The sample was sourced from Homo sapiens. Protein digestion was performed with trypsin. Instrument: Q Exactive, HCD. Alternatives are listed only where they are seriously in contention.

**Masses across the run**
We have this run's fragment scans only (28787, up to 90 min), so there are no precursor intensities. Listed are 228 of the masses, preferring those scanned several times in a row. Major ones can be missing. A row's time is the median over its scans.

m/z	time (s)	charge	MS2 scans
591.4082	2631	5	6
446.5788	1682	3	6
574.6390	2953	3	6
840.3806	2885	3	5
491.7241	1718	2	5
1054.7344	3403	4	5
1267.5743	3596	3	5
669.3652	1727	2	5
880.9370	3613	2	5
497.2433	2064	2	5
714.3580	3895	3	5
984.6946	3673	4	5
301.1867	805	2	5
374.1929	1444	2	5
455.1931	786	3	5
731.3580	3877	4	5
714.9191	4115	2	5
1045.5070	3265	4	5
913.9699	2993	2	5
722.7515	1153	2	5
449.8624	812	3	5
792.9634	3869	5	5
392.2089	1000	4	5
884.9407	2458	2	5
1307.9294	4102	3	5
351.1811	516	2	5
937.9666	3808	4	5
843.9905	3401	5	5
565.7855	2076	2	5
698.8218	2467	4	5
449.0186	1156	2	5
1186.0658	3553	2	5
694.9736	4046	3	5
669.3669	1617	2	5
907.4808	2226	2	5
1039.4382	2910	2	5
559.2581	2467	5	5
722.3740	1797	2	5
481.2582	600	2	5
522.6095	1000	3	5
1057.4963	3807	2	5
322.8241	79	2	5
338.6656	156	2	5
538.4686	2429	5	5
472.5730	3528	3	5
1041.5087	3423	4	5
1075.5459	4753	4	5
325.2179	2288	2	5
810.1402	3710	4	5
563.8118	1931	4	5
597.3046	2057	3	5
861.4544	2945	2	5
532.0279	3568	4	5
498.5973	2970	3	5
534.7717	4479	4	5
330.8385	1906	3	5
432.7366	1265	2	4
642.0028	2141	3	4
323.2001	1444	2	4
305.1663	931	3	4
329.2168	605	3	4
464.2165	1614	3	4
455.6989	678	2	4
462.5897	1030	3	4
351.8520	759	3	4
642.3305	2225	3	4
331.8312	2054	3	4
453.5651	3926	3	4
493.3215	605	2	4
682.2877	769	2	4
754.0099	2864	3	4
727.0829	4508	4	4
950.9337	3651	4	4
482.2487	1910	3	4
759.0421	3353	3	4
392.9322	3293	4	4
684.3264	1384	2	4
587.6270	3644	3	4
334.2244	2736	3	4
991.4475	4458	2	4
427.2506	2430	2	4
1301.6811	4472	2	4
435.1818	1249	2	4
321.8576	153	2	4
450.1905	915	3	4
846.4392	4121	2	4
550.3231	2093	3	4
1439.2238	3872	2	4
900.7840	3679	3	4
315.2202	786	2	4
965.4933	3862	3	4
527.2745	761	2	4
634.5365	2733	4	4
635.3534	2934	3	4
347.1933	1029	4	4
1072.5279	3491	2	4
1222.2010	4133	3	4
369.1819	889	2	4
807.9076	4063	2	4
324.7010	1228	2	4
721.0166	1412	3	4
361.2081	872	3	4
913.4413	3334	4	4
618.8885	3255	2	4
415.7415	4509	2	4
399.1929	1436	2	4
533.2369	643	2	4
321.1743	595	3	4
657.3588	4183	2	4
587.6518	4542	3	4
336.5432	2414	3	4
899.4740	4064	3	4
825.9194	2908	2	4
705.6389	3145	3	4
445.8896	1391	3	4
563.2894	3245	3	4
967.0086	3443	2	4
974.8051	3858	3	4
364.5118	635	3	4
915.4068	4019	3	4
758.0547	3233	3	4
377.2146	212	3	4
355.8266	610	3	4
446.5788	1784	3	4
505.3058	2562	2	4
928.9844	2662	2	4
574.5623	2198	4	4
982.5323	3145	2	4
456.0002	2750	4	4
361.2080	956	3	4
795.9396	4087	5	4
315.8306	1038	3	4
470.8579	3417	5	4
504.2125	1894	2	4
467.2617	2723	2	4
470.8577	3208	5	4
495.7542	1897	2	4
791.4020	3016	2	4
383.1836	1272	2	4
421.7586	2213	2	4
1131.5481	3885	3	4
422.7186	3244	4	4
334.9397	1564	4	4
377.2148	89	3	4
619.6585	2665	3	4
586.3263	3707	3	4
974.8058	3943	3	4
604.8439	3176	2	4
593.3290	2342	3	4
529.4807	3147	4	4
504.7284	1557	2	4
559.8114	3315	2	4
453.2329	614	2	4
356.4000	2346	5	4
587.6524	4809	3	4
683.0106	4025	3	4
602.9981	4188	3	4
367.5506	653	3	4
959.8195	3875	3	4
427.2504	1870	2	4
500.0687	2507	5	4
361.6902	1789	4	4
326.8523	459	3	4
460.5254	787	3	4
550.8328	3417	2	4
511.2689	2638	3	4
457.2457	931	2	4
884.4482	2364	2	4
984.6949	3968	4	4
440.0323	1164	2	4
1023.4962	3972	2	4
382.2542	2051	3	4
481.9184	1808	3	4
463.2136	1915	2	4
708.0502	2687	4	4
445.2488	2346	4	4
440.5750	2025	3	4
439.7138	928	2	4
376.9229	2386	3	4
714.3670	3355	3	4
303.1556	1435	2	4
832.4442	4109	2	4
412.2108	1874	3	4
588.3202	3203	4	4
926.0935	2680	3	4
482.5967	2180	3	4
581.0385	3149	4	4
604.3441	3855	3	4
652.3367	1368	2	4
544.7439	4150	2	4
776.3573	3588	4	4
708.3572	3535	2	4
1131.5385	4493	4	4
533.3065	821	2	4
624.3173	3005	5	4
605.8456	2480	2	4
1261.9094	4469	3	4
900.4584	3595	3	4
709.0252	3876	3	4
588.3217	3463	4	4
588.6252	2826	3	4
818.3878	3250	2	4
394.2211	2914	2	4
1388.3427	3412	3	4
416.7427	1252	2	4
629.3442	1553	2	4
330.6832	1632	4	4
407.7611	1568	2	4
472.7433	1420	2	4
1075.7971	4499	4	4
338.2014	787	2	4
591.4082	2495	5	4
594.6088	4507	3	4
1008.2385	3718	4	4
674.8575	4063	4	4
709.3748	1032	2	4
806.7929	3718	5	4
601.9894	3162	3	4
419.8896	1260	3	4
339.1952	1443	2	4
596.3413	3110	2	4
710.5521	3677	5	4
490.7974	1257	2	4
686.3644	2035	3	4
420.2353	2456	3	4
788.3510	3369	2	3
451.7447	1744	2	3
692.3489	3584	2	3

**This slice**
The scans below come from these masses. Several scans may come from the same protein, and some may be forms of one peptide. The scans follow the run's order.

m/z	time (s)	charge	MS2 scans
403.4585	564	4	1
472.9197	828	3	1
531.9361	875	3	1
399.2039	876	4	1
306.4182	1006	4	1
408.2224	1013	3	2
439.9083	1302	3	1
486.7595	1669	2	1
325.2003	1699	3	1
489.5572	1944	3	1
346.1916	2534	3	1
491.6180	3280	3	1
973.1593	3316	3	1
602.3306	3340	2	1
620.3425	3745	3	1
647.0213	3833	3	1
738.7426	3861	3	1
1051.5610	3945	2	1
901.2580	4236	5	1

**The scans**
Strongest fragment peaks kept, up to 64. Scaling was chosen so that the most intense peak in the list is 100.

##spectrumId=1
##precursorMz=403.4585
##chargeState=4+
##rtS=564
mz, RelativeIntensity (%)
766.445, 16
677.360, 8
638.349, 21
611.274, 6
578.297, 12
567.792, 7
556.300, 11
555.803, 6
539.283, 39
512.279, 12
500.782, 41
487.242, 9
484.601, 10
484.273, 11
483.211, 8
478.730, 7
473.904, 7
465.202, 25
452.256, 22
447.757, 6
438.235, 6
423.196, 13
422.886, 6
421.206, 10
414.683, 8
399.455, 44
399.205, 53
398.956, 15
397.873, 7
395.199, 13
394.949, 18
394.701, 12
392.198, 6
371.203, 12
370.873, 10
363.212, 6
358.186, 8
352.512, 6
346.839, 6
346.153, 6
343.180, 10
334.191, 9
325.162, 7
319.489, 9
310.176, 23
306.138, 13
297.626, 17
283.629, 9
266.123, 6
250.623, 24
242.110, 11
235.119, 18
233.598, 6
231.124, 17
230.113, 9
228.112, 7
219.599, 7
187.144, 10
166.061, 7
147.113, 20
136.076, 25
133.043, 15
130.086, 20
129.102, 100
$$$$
Plausible peptides:
#1 C(+57.02)GKHQPHKVTQYK (90%)
Source protein: Large ribosomal subunit protein eL42 (RPL36A, P83881) (or a close relative)
Ion assignments: 129.10 = y1-H2O+; 399.21 = precursor-NH3++++; 399.46 = precursor-NH3++++ M+1; 500.78 = y8++; 539.28 = y4+; 465.20 = b4-H2O+; 136.08 = Y immonium; 310.18 = y2+; 452.26 = y7++; 638.35 = y5+; 147.11 = y1+; 130.09 = y1-NH3+; 235.12 = int PH; 297.63 = b5-NH3++; 766.45 = y6+; 398.96 = precursor-H2O++++; 133.04 = a1+; 423.20 = b7++; 306.14 = b5++; 578.30 = b10-H2O++; 484.27 = y12+++; 242.11 = b4++; 556.30 = y9-NH3++; 421.21 = y3-NH3+; 334.19 = y8+++; 487.24 = b8++; 230.11 = int TQ; 483.21 = b4+; 358.19 = b9+++; 414.68 = b7-NH3++; 325.16 = b8+++; 478.73 = b8-NH3++; 555.80 = y9-H2O++; 611.27 = b5+; 363.21 = int PHK; 346.15 = b3+; 233.60 = b4-NH3++; 438.24 = y3+; 266.12 = int HQ

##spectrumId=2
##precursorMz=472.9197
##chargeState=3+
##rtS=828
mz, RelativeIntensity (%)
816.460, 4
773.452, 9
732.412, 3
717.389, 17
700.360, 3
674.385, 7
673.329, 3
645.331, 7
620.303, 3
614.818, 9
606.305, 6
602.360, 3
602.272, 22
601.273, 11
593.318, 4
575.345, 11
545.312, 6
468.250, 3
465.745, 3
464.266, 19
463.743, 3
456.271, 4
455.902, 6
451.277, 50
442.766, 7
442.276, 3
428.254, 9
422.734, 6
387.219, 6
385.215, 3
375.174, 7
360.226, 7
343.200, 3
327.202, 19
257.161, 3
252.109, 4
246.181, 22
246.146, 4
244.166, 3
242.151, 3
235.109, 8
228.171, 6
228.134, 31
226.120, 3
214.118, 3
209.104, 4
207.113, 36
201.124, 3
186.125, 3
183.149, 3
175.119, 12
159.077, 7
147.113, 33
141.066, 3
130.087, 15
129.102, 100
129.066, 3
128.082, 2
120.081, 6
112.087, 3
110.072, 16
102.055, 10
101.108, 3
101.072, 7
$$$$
Plausible peptides:
#1 KQQTNNQTEVVK (90%)
Source protein: DBIRD complex subunit ZNF326 (ZNF326, Q5BKZ1)
Ion assignments: 129.10 = y1-H2O+; 147.11 = y1+; 246.18 = y2+; 130.09 = y1-NH3+; 575.35 = y5+; 102.06 = E immonium; 101.07 = Q immonium; 120.08 = b2-H2O++; 228.17 = y2-H2O+; 343.20 = y6-H2O++; 101.11 = a1+; 468.25 = b4-H2O+; 257.16 = b2+; 385.22 = b3+

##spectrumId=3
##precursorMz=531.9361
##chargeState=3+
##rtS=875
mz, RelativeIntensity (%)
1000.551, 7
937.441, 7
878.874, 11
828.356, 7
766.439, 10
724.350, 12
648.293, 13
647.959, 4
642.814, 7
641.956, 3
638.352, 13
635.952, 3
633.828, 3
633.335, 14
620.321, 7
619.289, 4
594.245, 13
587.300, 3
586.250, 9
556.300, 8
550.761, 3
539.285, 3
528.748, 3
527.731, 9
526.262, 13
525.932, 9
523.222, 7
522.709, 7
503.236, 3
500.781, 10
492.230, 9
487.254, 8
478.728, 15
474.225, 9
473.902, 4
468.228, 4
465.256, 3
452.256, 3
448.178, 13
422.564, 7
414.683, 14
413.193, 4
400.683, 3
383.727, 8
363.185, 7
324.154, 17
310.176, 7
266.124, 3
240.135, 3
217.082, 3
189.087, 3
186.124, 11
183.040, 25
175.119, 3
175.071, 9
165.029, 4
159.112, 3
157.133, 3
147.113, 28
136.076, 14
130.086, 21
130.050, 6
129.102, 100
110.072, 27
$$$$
Compared with scan 1, the neutral mass is about 17.02 Da lighter. The peaks in common include scan 1's y1+, y2+, y4+, y5+, y6+, y7++ and y8++. Moved by the same mass, divided by the ion's charge: that scan's b5+ to 594.25, b7++ to 414.68, b8++ to 478.73.
Plausible peptides:
#1 C(+39.99)GKHQPHKVTQYK (70%)
Source protein: Large ribosomal subunit protein eL42 (RPL36A, P83881) (or a close relative), if the peptide is right
Ion assignments: 129.10 = y1-H2O+; 147.11 = y1+; 110.07 = H immonium; 130.09 = y1-NH3+; 478.73 = b8++; 136.08 = Y immonium; 414.68 = b7++; 633.34 = y10++; 594.25 = b5+; 448.18 = b4-H2O+; 638.35 = y5+; 526.26 = precursor-NH3+++; 724.35 = b12++; 186.12 = int GK; 500.78 = y8++; 766.44 = y6+; 525.93 = precursor-H2O+++; 556.30 = y9-NH3++; 383.73 = y6++; 828.36 = b7+; 310.18 = y2+; 422.56 = y10+++; 642.81 = b11++; 1000.55 = y8+; 539.29 = y4+; 266.12 = int HQ; 452.26 = y7++

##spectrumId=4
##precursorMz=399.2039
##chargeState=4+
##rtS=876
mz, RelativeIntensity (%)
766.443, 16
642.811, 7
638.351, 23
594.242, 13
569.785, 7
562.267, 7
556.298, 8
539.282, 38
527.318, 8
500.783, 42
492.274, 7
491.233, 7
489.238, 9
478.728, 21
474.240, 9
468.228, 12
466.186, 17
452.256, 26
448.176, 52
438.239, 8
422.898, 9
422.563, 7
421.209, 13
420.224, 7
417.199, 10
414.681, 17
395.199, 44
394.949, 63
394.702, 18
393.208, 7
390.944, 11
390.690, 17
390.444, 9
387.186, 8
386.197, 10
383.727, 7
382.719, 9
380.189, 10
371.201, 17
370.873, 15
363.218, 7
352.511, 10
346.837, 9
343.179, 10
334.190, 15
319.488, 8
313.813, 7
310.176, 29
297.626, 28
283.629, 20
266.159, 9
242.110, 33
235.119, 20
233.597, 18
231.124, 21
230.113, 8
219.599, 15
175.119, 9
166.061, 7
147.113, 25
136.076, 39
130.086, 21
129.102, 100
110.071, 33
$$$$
Compared with scan 1, this peptide measures about 17.02 Da lighter. Recurring here: that scan's y2+, y3+, y4+, y5+, y6+, y7++, y8++ and y8+++. Shifted by that mass, divided by the ion's charge: scan 1's b4+ to 466.19, b4++ to 233.60, b5+ to 594.24, b5++ to 297.63, b7++ to 414.68.
Plausible peptides:
#1 C(+39.99)GKHQPHKVTQYK (70%)
Source protein: Large ribosomal subunit protein eL42 (RPL36A, P83881) (or a close relative), if the peptide is right
Ion assignments: 129.10 = y1-H2O+; 394.95 = precursor-NH3++++; 448.18 = b4-H2O+; 395.20 = precursor-NH3++++ M+1; 500.78 = y8++; 136.08 = Y immonium; 539.28 = y4+; 110.07 = H immonium; 310.18 = y2+; 297.63 = b5++; 452.26 = y7++; 147.11 = y1+; 638.35 = y5+; 130.09 = y1-NH3+; 478.73 = b8++; 235.12 = int PH; 233.60 = b4++; 394.70 = precursor-H2O++++; 414.68 = b7++; 466.19 = b4+; 766.44 = y6+; 334.19 = y8+++; 421.21 = y3-NH3+; 594.24 = b5+; 352.51 = b9+++; 386.20 = b10+++; 266.16 = int KH; 422.90 = y10+++ M+1; 556.30 = y9-NH3++; 438.24 = y3+; 230.11 = int TQ; 319.49 = b8+++; 383.73 = y6++; 422.56 = y10+++; 492.27 = y8-NH3++; 569.79 = b10-H2O++; 642.81 = b11++; 420.22 = y3-H2O+

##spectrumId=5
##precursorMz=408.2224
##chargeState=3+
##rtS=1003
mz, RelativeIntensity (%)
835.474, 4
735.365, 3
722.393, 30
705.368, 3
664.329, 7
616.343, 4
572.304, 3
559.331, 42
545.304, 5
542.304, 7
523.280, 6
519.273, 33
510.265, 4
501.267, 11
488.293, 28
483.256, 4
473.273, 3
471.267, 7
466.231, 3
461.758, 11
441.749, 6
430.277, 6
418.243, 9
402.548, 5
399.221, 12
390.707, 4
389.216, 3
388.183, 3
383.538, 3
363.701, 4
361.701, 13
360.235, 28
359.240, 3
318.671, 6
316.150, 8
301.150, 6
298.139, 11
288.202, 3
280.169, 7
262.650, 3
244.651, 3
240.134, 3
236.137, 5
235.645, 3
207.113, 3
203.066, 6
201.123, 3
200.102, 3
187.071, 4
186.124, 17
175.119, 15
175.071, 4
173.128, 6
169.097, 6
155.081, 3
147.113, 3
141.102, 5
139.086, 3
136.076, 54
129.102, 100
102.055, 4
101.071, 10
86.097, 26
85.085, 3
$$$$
Plausible peptides:
#1 GKDSLYAQGKR (99%)
Source protein: Large ribosomal subunit protein eL42 (RPL36A, P83881)
Ion assignments: 136.08 = Y immonium; 559.33 = y5+; 519.27 = y9++; 722.39 = y6+; 360.24 = y3+; 488.29 = y4+; 86.10 = L/I immonium; 186.12 = b2+; 175.12 = y1+; 361.70 = y6++; 501.27 = b5+; 461.76 = y8++; 298.14 = int DSL-H2O; 101.07 = Q immonium; 418.24 = y7++; 316.15 = int DSL; 664.33 = b6+; 280.17 = y5++; 471.27 = y4-NH3+; 542.30 = y5-NH3+; 301.15 = b3+; 169.10 = b2-NH3+; 203.07 = int DS; 173.13 = int SL-CO; 236.14 = y4-NH3++; 402.55 = precursor-NH3+++; 483.26 = b5-H2O+; 835.47 = y7+; 510.27 = y9-H2O++; 175.07 = int DS-CO; 389.22 = y10+++; 705.37 = y6-NH3+; 473.27 = a5+; 244.65 = y4++; 388.18 = b4+; 201.12 = int SL; 735.37 = b7+; 200.10 = int AQ

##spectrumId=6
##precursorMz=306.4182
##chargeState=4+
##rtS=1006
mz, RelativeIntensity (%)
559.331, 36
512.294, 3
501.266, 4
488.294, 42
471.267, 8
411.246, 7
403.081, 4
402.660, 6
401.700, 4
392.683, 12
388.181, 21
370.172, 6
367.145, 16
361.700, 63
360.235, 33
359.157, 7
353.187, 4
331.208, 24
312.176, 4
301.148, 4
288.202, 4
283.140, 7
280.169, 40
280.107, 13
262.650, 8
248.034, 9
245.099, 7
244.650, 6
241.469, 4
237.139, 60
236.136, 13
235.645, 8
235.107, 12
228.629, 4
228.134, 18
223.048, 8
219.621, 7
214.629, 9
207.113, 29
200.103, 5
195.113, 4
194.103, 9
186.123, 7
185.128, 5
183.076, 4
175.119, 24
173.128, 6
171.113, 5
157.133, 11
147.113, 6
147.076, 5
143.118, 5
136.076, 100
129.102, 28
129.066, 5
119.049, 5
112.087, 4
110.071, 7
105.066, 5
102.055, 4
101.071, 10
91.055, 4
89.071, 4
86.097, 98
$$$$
The same neutral mass as scan 5, at another charge and at about the same time. The peaks in common include that scan's b5+, y1+, y3+, y4+, y4++, y5+, y5++ and y6++.
Plausible peptides:
#1 GKDSLYAQGKR (99%)
Source protein: Large ribosomal subunit protein eL42 (RPL36A, P83881)
Ion assignments: 136.08 = Y immonium; 86.10 = L/I immonium; 361.70 = y6++; 488.29 = y4+; 280.17 = y5++; 559.33 = y5+; 360.24 = y3+; 207.11 = int YA-CO; 175.12 = y1+; 388.18 = b4+; 236.14 = y4-NH3++; 235.11 = int YA; 101.07 = Q immonium; 471.27 = y4-NH3+; 283.14 = b3-H2O+; 186.12 = b2+; 244.65 = y4++; 370.17 = b4-H2O+; 200.10 = int AQ; 241.47 = y6+++; 501.27 = b5+; 353.19 = y6-NH3++; 301.15 = b3+; 112.09 = R-NH3 immonium

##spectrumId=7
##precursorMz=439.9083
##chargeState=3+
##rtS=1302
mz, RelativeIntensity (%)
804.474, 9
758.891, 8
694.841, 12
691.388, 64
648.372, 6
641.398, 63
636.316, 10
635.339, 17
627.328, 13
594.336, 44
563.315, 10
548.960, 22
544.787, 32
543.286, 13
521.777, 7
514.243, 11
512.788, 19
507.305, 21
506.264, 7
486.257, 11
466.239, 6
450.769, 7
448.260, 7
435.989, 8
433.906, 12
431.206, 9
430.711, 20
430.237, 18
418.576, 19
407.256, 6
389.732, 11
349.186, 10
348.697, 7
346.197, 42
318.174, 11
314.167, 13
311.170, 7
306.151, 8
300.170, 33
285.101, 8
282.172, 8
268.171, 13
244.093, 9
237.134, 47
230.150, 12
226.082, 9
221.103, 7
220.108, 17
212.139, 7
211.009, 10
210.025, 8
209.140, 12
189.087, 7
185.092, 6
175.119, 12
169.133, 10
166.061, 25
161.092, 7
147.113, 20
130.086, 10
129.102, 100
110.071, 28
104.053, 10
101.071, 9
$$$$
Plausible peptides:
#1 TKHM(+15.99)LPSGFRK (99%)
Source protein: Large ribosomal subunit protein eL32 (RPL32, P62910)
Ion assignments: 129.10 = y1-H2O+; 691.39 = y6+; 594.34 = y5+; 346.20 = y6++; 544.79 = y9++; 110.07 = H immonium; 507.31 = y4+; 147.11 = y1+; 512.79 = y9-CH4SO++; 418.58 = precursor-CH4SO+++; 627.33 = b5+; 314.17 = b5++; 433.91 = precursor-H2O+++; 230.15 = b2+; 514.24 = b4+; 130.09 = y1-NH3+; 104.05 = M immonium; 804.47 = y7+; 212.14 = b2-H2O+

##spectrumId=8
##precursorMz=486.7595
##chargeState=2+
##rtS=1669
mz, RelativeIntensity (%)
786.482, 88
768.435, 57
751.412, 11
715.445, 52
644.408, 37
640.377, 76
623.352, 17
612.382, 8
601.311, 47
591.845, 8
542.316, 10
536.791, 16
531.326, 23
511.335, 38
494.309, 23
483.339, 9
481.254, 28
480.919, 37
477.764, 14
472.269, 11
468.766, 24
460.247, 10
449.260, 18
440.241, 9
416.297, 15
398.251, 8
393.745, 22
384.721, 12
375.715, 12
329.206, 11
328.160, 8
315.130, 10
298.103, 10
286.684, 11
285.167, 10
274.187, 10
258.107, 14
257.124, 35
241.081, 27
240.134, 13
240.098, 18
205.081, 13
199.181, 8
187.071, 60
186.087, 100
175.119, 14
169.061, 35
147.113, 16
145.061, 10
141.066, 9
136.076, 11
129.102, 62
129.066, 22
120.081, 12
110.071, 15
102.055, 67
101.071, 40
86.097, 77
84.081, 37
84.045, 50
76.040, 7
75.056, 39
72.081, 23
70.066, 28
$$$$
Plausible peptides:
#1 QRLLEQEG (99%)
Source protein: Exosome complex component RRP4 (EXOSC2, Q13868)
Ion assignments: 86.10 = L/I immonium; 640.38 = b5+; 102.06 = E immonium; 187.07 = y2-H2O+; 768.44 = b6+; 84.05 = E-H2O immonium; 101.07 = a1+; 511.34 = b4+; 494.31 = b4-NH3+; 623.35 = b5-NH3+; 205.08 = y2+; 375.72 = b6-H2O++; 384.72 = b6++; 751.41 = b6-NH3+; 285.17 = b2+; 315.13 = y3-H2O+; 483.34 = a4+; 440.24 = b7-H2O++; 398.25 = b3+; 612.38 = a5+; 76.04 = y1+
Another precursor seems to contribute: GQAALDRLK, charge 2, m/z 486.28; its peaks: 147.11 = y1+; 186.09 = b2+; 257.12 = b3+; 328.16 = b4+; 416.30 = y3+; 531.33 = y4+; 644.41 = y5+; 715.45 = y6+; 786.48 = y7+

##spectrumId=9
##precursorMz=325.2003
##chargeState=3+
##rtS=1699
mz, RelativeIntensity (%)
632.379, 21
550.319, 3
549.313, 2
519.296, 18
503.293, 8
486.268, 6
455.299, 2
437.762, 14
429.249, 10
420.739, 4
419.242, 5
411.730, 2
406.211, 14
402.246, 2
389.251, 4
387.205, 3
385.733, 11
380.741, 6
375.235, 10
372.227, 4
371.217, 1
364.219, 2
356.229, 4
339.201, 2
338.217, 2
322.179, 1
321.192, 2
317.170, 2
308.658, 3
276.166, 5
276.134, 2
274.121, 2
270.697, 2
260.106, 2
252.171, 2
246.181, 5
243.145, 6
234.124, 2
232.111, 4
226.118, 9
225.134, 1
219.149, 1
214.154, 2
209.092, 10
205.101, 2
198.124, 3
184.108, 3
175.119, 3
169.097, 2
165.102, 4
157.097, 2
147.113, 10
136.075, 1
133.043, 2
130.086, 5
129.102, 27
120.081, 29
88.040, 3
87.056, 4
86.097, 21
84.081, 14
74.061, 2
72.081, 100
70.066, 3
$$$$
Plausible peptides:
#1 VNKLIC(+57.02)VK (99%)
Source protein: Exosome complex component RRP4 (EXOSC2, Q13868)
Ion assignments: 72.08 = V immonium; 129.10 = y1-H2O+; 632.38 = y5+; 86.10 = L/I immonium; 519.30 = y4+; 84.08 = K-NH3 immonium; 437.76 = y7++; 406.21 = y3+; 147.11 = y1+; 429.25 = y7-NH3++; 380.74 = y6++; 243.15 = int NK; 130.09 = y1-NH3+; 246.18 = y2+; 356.23 = int NKL; 87.06 = N immonium; 372.23 = y6-NH3++; 232.11 = int C(+57.02)V-CO; 387.21 = int LIC(+57.02); 133.04 = C(cam) immonium; 455.30 = b4+; 274.12 = int IC(+57.02); 260.11 = int C(+57.02)V; 74.06 = y1++; 219.15 = b4-H2O++

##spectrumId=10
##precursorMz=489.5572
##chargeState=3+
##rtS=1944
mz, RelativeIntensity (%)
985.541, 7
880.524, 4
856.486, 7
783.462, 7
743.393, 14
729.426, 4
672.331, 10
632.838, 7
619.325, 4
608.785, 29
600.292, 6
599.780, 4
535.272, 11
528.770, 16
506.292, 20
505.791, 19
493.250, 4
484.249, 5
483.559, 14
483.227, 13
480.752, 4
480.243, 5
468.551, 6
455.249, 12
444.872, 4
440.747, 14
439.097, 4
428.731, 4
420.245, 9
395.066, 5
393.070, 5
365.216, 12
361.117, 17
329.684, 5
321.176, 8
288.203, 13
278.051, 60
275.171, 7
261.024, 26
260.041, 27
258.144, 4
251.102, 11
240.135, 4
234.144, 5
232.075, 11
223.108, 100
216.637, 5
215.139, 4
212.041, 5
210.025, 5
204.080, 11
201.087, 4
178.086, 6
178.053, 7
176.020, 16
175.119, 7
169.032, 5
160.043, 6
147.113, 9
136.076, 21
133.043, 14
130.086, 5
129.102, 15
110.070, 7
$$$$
Plausible peptides:
#1 SYC(+57.02)AEIAHN(+0.98)VSSK (99%)
Source protein: Large ribosomal subunit protein eL32 (RPL32, P62910)
Ion assignments: 223.11 = a2+; 608.79 = y11++; 136.08 = Y immonium; 361.12 = int C(+57.02)AE; 528.77 = y10++; 129.10 = y1-H2O+; 133.04 = C(cam) immonium; 535.27 = y5+; 251.10 = b2+; 672.33 = y6+; 147.11 = y1+; 420.25 = y4+; 321.18 = y3+; 110.07 = H immonium; 234.14 = y2+; 484.25 = y9-H2O++; 130.09 = y1-NH3+; 493.25 = y9++; 599.78 = y11-H2O++; 428.73 = y8++

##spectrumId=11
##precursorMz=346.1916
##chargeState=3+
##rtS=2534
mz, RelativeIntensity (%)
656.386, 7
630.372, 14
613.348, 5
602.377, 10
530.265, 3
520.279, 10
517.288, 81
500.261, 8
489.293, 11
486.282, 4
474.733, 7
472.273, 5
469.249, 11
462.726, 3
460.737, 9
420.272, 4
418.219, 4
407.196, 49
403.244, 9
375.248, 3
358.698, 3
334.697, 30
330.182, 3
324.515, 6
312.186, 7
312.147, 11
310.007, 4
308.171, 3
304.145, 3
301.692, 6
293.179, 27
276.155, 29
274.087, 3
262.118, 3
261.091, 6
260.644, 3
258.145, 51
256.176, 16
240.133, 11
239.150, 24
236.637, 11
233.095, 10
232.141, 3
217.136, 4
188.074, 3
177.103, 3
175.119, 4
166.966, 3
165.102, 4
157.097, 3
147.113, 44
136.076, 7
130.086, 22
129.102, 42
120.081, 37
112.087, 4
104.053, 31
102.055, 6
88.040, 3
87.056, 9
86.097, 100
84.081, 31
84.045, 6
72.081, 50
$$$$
Plausible peptides:
#1 VRFNLMEK (99%)
Source protein: Splicing factor 3B subunit 5 (SF3B5, Q9BWJ5)
Ion assignments: 86.10 = L/I immonium; 517.29 = b4+; 258.15 = y2-H2O+; 72.08 = V immonium; 407.20 = y3+; 147.11 = y1+; 129.10 = y1-H2O+; 120.08 = b2-NH3++; 84.08 = K-NH3 immonium; 104.05 = M immonium; 276.16 = y2+; 239.15 = b2-NH3+; 130.09 = y1-NH3+; 256.18 = b2+; 630.37 = b5+; 469.25 = y7++; 489.29 = a4+; 233.10 = int ME-CO; 602.38 = a5+; 520.28 = y4+; 403.24 = b3+; 87.06 = N immonium; 460.74 = y7-NH3++; 500.26 = b4-NH3+; 261.09 = int ME; 102.06 = E immonium; 84.05 = E-H2O immonium; 613.35 = b5-NH3+; 418.22 = int RFN; 112.09 = R-NH3 immonium; 375.25 = a3+; 260.64 = y4++; 262.12 = int FN

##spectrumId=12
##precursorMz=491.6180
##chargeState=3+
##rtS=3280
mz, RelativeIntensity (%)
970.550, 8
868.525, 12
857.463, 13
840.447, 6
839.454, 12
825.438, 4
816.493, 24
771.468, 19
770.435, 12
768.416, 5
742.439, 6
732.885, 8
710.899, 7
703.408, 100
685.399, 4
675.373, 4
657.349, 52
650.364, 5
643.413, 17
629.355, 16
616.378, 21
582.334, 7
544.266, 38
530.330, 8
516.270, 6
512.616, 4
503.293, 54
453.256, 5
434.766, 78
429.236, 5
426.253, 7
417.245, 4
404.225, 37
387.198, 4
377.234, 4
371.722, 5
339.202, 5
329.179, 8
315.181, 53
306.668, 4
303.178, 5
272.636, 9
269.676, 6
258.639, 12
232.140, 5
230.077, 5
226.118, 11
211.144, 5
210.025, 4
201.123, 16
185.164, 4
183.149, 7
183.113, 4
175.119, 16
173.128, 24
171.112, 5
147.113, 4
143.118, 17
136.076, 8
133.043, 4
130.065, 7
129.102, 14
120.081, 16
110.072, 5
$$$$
Plausible peptides:
#1 LRNC(+57.02)IISLVTQR (99%)
Source protein: Exosome complex component RRP4 (EXOSC2, Q13868)
Ion assignments: 703.41 = y6+; 503.29 = y4+; 657.35 = b5+; 544.27 = b4+; 404.23 = y3+; 816.49 = y7+; 173.13 = int IS-CO; 616.38 = y5+; 629.36 = a5+; 175.12 = y1+; 201.12 = int IS; 857.46 = b7+; 770.44 = b6+; 839.45 = b7-H2O+; 272.64 = b4++; 970.55 = b8+; 329.18 = b5++; 516.27 = a4+; 742.44 = a6+; 840.45 = b7-NH3+; 303.18 = y2+; 429.24 = b7++; 387.20 = y3-NH3+; 685.40 = y6-H2O+; 183.11 = int IS-H2O; 133.04 = C(cam) immonium
Another precursor seems to contribute: IPQLLLER, charge 2, m/z 491.31; its peaks: 211.14 = b2+; 339.20 = b3+; 417.25 = y3+; 530.33 = y4+; 643.41 = y5+; 771.47 = y6+; 868.53 = y7+

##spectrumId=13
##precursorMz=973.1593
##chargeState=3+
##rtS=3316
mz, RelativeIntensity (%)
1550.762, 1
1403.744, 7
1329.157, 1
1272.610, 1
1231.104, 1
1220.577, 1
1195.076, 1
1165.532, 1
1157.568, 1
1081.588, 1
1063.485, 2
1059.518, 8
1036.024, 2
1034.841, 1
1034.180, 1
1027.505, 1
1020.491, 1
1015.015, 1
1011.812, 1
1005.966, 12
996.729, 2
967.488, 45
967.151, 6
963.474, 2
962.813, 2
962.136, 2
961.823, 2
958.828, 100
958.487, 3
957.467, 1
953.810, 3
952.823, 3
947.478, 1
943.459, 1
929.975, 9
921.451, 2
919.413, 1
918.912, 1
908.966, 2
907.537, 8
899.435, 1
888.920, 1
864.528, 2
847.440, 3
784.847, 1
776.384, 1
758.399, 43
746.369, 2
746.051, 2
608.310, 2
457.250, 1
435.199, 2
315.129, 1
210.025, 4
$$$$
Plausible peptides: not identified

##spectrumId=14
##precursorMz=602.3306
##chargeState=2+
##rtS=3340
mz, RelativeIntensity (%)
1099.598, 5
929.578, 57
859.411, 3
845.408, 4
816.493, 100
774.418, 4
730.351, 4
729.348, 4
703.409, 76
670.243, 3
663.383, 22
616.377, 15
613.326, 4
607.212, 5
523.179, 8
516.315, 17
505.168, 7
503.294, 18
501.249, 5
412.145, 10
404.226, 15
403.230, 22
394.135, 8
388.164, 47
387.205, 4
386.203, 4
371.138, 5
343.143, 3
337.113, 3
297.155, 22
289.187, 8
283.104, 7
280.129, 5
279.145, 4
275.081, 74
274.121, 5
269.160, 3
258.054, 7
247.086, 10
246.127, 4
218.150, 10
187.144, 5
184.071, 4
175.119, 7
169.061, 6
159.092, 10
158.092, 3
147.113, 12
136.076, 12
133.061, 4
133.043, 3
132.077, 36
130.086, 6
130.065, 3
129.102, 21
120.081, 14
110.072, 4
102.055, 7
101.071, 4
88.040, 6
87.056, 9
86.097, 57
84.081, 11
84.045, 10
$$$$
Relative to scan 12, this peptide measures about 269.19 Da lighter. The peaks in common include that scan's y1+, y3+, y4+, y5+, y6+ and y7+. Shifted by that mass: scan 12's b4+ to 275.08 (b2+ here), b5+ to 388.16 (b3+ here), b6+ to 501.25 (b4+ here).
Plausible peptides:
#1 NC(+57.02)IISLVTQR (99%)
Source protein: Exosome complex component RRP4 (EXOSC2, Q13868)
Ion assignments: 816.49 = y7+; 703.41 = y6+; 275.08 = b2+; 86.10 = L/I immonium; 929.58 = y8+; 388.16 = b3+; 503.29 = y4+; 404.23 = y3+; 616.38 = y5+; 247.09 = a2+; 84.05 = Q-NH3 immonium; 87.06 = a1+; 175.12 = y1+; 258.05 = b2-NH3+; 274.12 = int C(+57.02)I; 501.25 = b4+; 371.14 = b3-NH3+; 246.13 = int C(+57.02)I-CO; 387.21 = int C(+57.02)II; 101.07 = Q immonium; 133.04 = C(cam) immonium; 158.09 = y1-NH3+

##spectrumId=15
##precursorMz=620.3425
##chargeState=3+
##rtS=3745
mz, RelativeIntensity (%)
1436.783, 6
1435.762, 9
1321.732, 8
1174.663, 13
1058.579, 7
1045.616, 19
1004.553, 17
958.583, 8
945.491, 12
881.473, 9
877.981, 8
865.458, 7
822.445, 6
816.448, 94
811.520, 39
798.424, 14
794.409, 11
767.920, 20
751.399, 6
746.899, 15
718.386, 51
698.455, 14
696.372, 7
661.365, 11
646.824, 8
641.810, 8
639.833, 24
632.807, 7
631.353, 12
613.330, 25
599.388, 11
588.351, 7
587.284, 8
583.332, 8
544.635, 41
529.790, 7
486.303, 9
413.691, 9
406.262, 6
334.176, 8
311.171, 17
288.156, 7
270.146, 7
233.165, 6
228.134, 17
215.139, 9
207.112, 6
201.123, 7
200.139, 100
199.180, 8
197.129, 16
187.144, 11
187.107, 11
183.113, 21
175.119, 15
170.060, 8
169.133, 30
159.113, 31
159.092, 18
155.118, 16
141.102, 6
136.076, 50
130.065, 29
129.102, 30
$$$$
Plausible peptides:
#1 NLPVNFESFPLKQVAR (99%)
Source protein: Isoform 3 of Double-stranded RNA-binding protein Staufen homolog 1 (STAU1, O95793-3)
Ion assignments: 200.14 = a2+; 816.45 = y14++; 718.39 = y12++; 544.64 = y14+++; 811.52 = y7+; 767.92 = y13++; 1045.62 = y9+; 228.13 = b2+; 311.17 = int PVN; 175.12 = y1+; 798.42 = b14-H2O++; 1174.66 = y10+; 661.37 = y11++; 1435.76 = y12+; 587.28 = int PVNFE; 1321.73 = y11+; 958.58 = y8+; 406.26 = y7++

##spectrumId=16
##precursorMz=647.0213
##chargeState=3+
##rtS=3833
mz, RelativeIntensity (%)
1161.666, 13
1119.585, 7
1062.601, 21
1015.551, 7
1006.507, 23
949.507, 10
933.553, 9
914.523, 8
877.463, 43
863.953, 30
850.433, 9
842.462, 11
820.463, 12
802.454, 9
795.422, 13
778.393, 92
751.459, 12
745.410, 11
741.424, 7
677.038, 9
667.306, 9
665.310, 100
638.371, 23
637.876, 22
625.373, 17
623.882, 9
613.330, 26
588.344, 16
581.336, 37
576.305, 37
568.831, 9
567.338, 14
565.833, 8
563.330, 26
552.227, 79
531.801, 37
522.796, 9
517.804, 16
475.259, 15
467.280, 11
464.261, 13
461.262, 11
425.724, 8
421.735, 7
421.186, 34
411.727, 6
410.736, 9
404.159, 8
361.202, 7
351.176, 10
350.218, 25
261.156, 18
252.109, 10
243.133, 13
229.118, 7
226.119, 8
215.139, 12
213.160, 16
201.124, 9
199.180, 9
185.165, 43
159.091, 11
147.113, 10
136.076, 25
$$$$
Plausible peptides:
#1 LVHNVKELEVLLMC(+57.02)NK (99%)
Source protein: Large ribosomal subunit protein eL32 (RPL32, P62910)
Ion assignments: 665.31 = y5+; 778.39 = y6+; 552.23 = y4+; 877.46 = y7+; 185.17 = a2+; 531.80 = b9++; 576.31 = y14+++; 581.34 = b10++; 421.19 = y3+; 863.95 = y14++; 563.33 = b5+; 350.22 = b3+; 638.37 = b11++ M+1; 1006.51 = y8+; 637.88 = b11++; 1062.60 = b9+; 261.16 = y2+; 213.16 = b2+; 464.26 = b4+; 795.42 = y13++; 1161.67 = b10+; 243.13 = int EL; 820.46 = b7+; 215.14 = int EL-CO; 467.28 = b8++; 147.11 = y1+; 351.18 = int VHN; 252.11 = int HN; 802.45 = b7-H2O+; 933.55 = b8+; 201.12 = int EV-CO; 410.74 = b7++; 522.80 = b9-H2O++; 404.16 = y3-NH3+; 1119.59 = y9+; 229.12 = int EV

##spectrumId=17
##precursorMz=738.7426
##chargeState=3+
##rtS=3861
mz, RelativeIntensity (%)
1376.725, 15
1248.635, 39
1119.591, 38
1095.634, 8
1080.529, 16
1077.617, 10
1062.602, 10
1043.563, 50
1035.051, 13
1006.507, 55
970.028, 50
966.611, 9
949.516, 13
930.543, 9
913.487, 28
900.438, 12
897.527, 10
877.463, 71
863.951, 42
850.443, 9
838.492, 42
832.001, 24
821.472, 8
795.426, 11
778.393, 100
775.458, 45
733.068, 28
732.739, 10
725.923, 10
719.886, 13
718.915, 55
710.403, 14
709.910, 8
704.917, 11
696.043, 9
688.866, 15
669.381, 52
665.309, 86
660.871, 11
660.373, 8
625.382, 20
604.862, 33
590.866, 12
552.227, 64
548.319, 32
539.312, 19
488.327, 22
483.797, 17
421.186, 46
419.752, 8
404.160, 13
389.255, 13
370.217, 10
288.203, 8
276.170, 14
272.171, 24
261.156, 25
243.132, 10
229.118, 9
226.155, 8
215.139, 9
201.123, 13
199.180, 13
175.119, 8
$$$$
Relative to scan 16, the neutral mass is about 275.16 Da heavier. The peaks in common include scan 16's y4+, y5+, y6+, y7+, y8+, y9+, y13++ and y14++. Moved by the same mass, divided by the ion's charge: that scan's b2+ to 488.33 (b4+ here), b3+ to 625.38 (b5+ here), b5+ to 838.49 (b7+ here), b7+ to 1095.63 (b9+ here), b7++ to 548.32 (b9++ here).
Plausible peptides:
#1 KFLVHNVKELEVLLMC(+57.02)NK (99%)
Source protein: Large ribosomal subunit protein eL32 (RPL32, P62910)
Ion assignments: 778.39 = y6+; 665.31 = y5+; 877.46 = y7+; 552.23 = y4+; 1006.51 = y8+; 718.92 = b12++; 669.38 = b11++; 1043.56 = y17++; 970.03 = y16++; 421.19 = y3+; 775.46 = b13++; 838.49 = b7+; 863.95 = y14++; 1248.64 = y10+; 1119.59 = y9+; 604.86 = b10++; 548.32 = b9++; 733.07 = precursor-NH3+++; 913.49 = y15++; 261.16 = y2+; 832.00 = b14++; 488.33 = b4+; 625.38 = b5+; 539.31 = b9-H2O++; 483.80 = b8++; 688.87 = y11++; 1376.73 = y11+; 276.17 = b2+; 710.40 = b12-NH3++; 389.26 = b3+; 201.12 = int EV-CO; 1035.05 = y17-NH3++; 404.16 = y3-NH3+; 795.43 = y13++; 660.87 = b11-NH3++; 732.74 = precursor-H2O+++; 897.53 = b15++; 243.13 = int EL; 1077.62 = b9-H2O+; 370.22 = b6++; 215.14 = int EL-CO; 229.12 = int EV; 696.04 = y17+++; 1095.63 = b9+; 821.47 = b7-NH3+; 419.75 = b7++; 660.37 = b11-H2O++; 709.91 = b12-H2O++

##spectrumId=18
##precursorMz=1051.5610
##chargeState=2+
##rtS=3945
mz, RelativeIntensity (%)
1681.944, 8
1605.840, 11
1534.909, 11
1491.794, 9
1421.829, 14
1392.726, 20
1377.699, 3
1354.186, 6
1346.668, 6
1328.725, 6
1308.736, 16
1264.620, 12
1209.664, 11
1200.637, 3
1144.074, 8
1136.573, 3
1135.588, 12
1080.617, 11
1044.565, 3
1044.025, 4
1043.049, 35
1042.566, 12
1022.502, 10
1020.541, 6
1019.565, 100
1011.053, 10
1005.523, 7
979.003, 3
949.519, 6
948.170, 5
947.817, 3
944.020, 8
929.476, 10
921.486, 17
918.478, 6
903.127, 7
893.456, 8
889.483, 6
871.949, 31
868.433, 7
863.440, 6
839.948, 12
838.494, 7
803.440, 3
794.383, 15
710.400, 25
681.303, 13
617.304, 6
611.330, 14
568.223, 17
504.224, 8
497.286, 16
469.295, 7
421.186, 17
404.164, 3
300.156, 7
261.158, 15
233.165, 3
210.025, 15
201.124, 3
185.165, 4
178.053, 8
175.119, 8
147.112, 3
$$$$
Plausible peptides:
#1 FLVHNVKELEVLLM(+15.99)C(+57.02)NK (99%)
Source protein: Large ribosomal subunit protein eL32 (RPL32, P62910)
Ion assignments: 1019.57 = precursor-CH4SO++; 1043.05 = precursor-NH3++; 871.95 = y14++; 710.40 = b6+; 1392.73 = y11+; 421.19 = y3+; 568.22 = y4+; 921.49 = b15++; 1308.74 = b11+; 497.29 = b4+; 794.38 = y6+; 261.16 = b2+; 611.33 = b5+; 1421.83 = b12+; 681.30 = y5+; 1135.59 = y9+; 1042.57 = precursor-H2O++; 839.95 = y14-CH4SO++; 1264.62 = y10+; 1209.66 = b10+; 1605.84 = y13+; 1080.62 = b9+; 1534.91 = b13+; 1022.50 = y8+; 1491.79 = y12+; 893.46 = y7+; 1681.94 = b14+; 504.22 = y4-CH4SO+; 469.30 = a4+; 838.49 = b7+; 1328.73 = y11-CH4SO+; 949.52 = b8-H2O+; 617.30 = y5-CH4SO+; 863.44 = y14-NH3++; 147.11 = y1+; 233.17 = a2+; 1200.64 = y10-CH4SO+; 404.16 = y3-NH3+

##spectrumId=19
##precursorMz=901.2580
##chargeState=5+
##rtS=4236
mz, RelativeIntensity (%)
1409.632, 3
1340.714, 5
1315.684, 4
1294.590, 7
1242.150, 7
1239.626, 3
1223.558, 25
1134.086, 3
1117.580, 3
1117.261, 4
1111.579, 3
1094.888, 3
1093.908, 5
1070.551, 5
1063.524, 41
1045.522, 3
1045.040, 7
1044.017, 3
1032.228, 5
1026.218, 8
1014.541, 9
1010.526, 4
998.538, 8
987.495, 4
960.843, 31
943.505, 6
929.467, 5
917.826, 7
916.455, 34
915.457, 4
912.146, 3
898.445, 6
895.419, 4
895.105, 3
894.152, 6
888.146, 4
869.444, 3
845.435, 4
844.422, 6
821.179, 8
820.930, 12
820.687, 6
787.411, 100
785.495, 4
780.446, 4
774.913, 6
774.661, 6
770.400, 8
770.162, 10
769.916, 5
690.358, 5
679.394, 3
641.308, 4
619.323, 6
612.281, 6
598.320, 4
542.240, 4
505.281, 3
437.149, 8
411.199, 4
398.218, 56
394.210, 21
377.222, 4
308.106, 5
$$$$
Plausible peptides:
#1 IHFPLATYAPVISAEKAYHEQLTVAEITNAC(+57.02)FEPANQMVK (99%)
Source protein: Tubulin alpha-1C chain (TUBA1C, Q9BQE3)
Ion assignments: 787.41 = y7+; 398.22 = b3+; 1063.52 = y9+; 916.46 = y8+; 960.84 = b26+++; 1223.56 = y10+; 394.21 = y7++; 1014.54 = b9+; 437.15 = int C(+57.02)FE; 998.54 = b27+++; 1294.59 = y11+; 917.83 = b25+++; 943.51 = b8+; 894.15 = b24+++; 619.32 = y5+; 612.28 = y10++; 1093.91 = b30+++; 1340.71 = b24++; 308.11 = int C(+57.02)F; 690.36 = y6+; 377.22 = y3+; 411.20 = int PANQ; 780.45 = b7+; 641.31 = int PANQMV; 542.24 = int PANQM; 1045.52 = y9-H2O+; 505.28 = y4+; 679.39 = b6+

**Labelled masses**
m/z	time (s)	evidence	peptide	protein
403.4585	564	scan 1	C(+57.02)GKHQPHKVTQYK	RPL36A (or a close relative)
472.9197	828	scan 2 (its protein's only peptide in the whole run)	KQQTNNQTEVVK	ZNF326 (rests on one peptide)
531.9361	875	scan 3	C(+39.99)GKHQPHKVTQYK (uncertain)	RPL36A (or a close relative), if the peptide is right
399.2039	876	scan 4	C(+39.99)GKHQPHKVTQYK (uncertain)	RPL36A (or a close relative), if the peptide is right
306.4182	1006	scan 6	GKDSLYAQGKR	RPL36A
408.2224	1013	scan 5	GKDSLYAQGKR	RPL36A
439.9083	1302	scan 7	TKHM(+15.99)LPSGFRK	RPL32
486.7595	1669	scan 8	QRLLEQEG	EXOSC2
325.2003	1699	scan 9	VNKLIC(+57.02)VK	EXOSC2
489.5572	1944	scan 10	SYC(+57.02)AEIAHN(+0.98)VSSK	RPL32
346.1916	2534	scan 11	VRFNLMEK	SF3B5
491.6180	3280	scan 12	LRNC(+57.02)IISLVTQR	EXOSC2
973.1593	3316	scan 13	unknown	-
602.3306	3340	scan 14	NC(+57.02)IISLVTQR	EXOSC2
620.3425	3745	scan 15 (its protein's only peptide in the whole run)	NLPVNFESFPLKQVAR	STAU1 (rests on one peptide)
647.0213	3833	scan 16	LVHNVKELEVLLMC(+57.02)NK	RPL32
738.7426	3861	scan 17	KFLVHNVKELEVLLMC(+57.02)NK	RPL32
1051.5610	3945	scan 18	FLVHNVKELEVLLM(+15.99)C(+57.02)NK	RPL32
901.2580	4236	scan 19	IHFPLATYAPVISAEKAYHEQLTVAEITNAC(+57.02)FEPANQMVK	TUBA1C

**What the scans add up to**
- Scans 1, 5 and 6: 2 peptides of Large ribosomal subunit protein eL42 (RPL36A, P83881). These scans cover residues 15-27 and 29-39 of its 106 residues. 1 of the peptides could also come from a close relative. Scans 3 and 4 may belong here too.
- Scans 7, 10, 16, 17 and 18: 5 peptides of Large ribosomal subunit protein eL32 (RPL32, P62910). These scans cover residues 66-106 of its 135 residues.
- Scans 8, 9, 12 and 14: 4 peptides of Exosome complex component RRP4 (EXOSC2, Q13868). These scans cover residues 63-70, 237-248 and 286-293 of its 293 residues.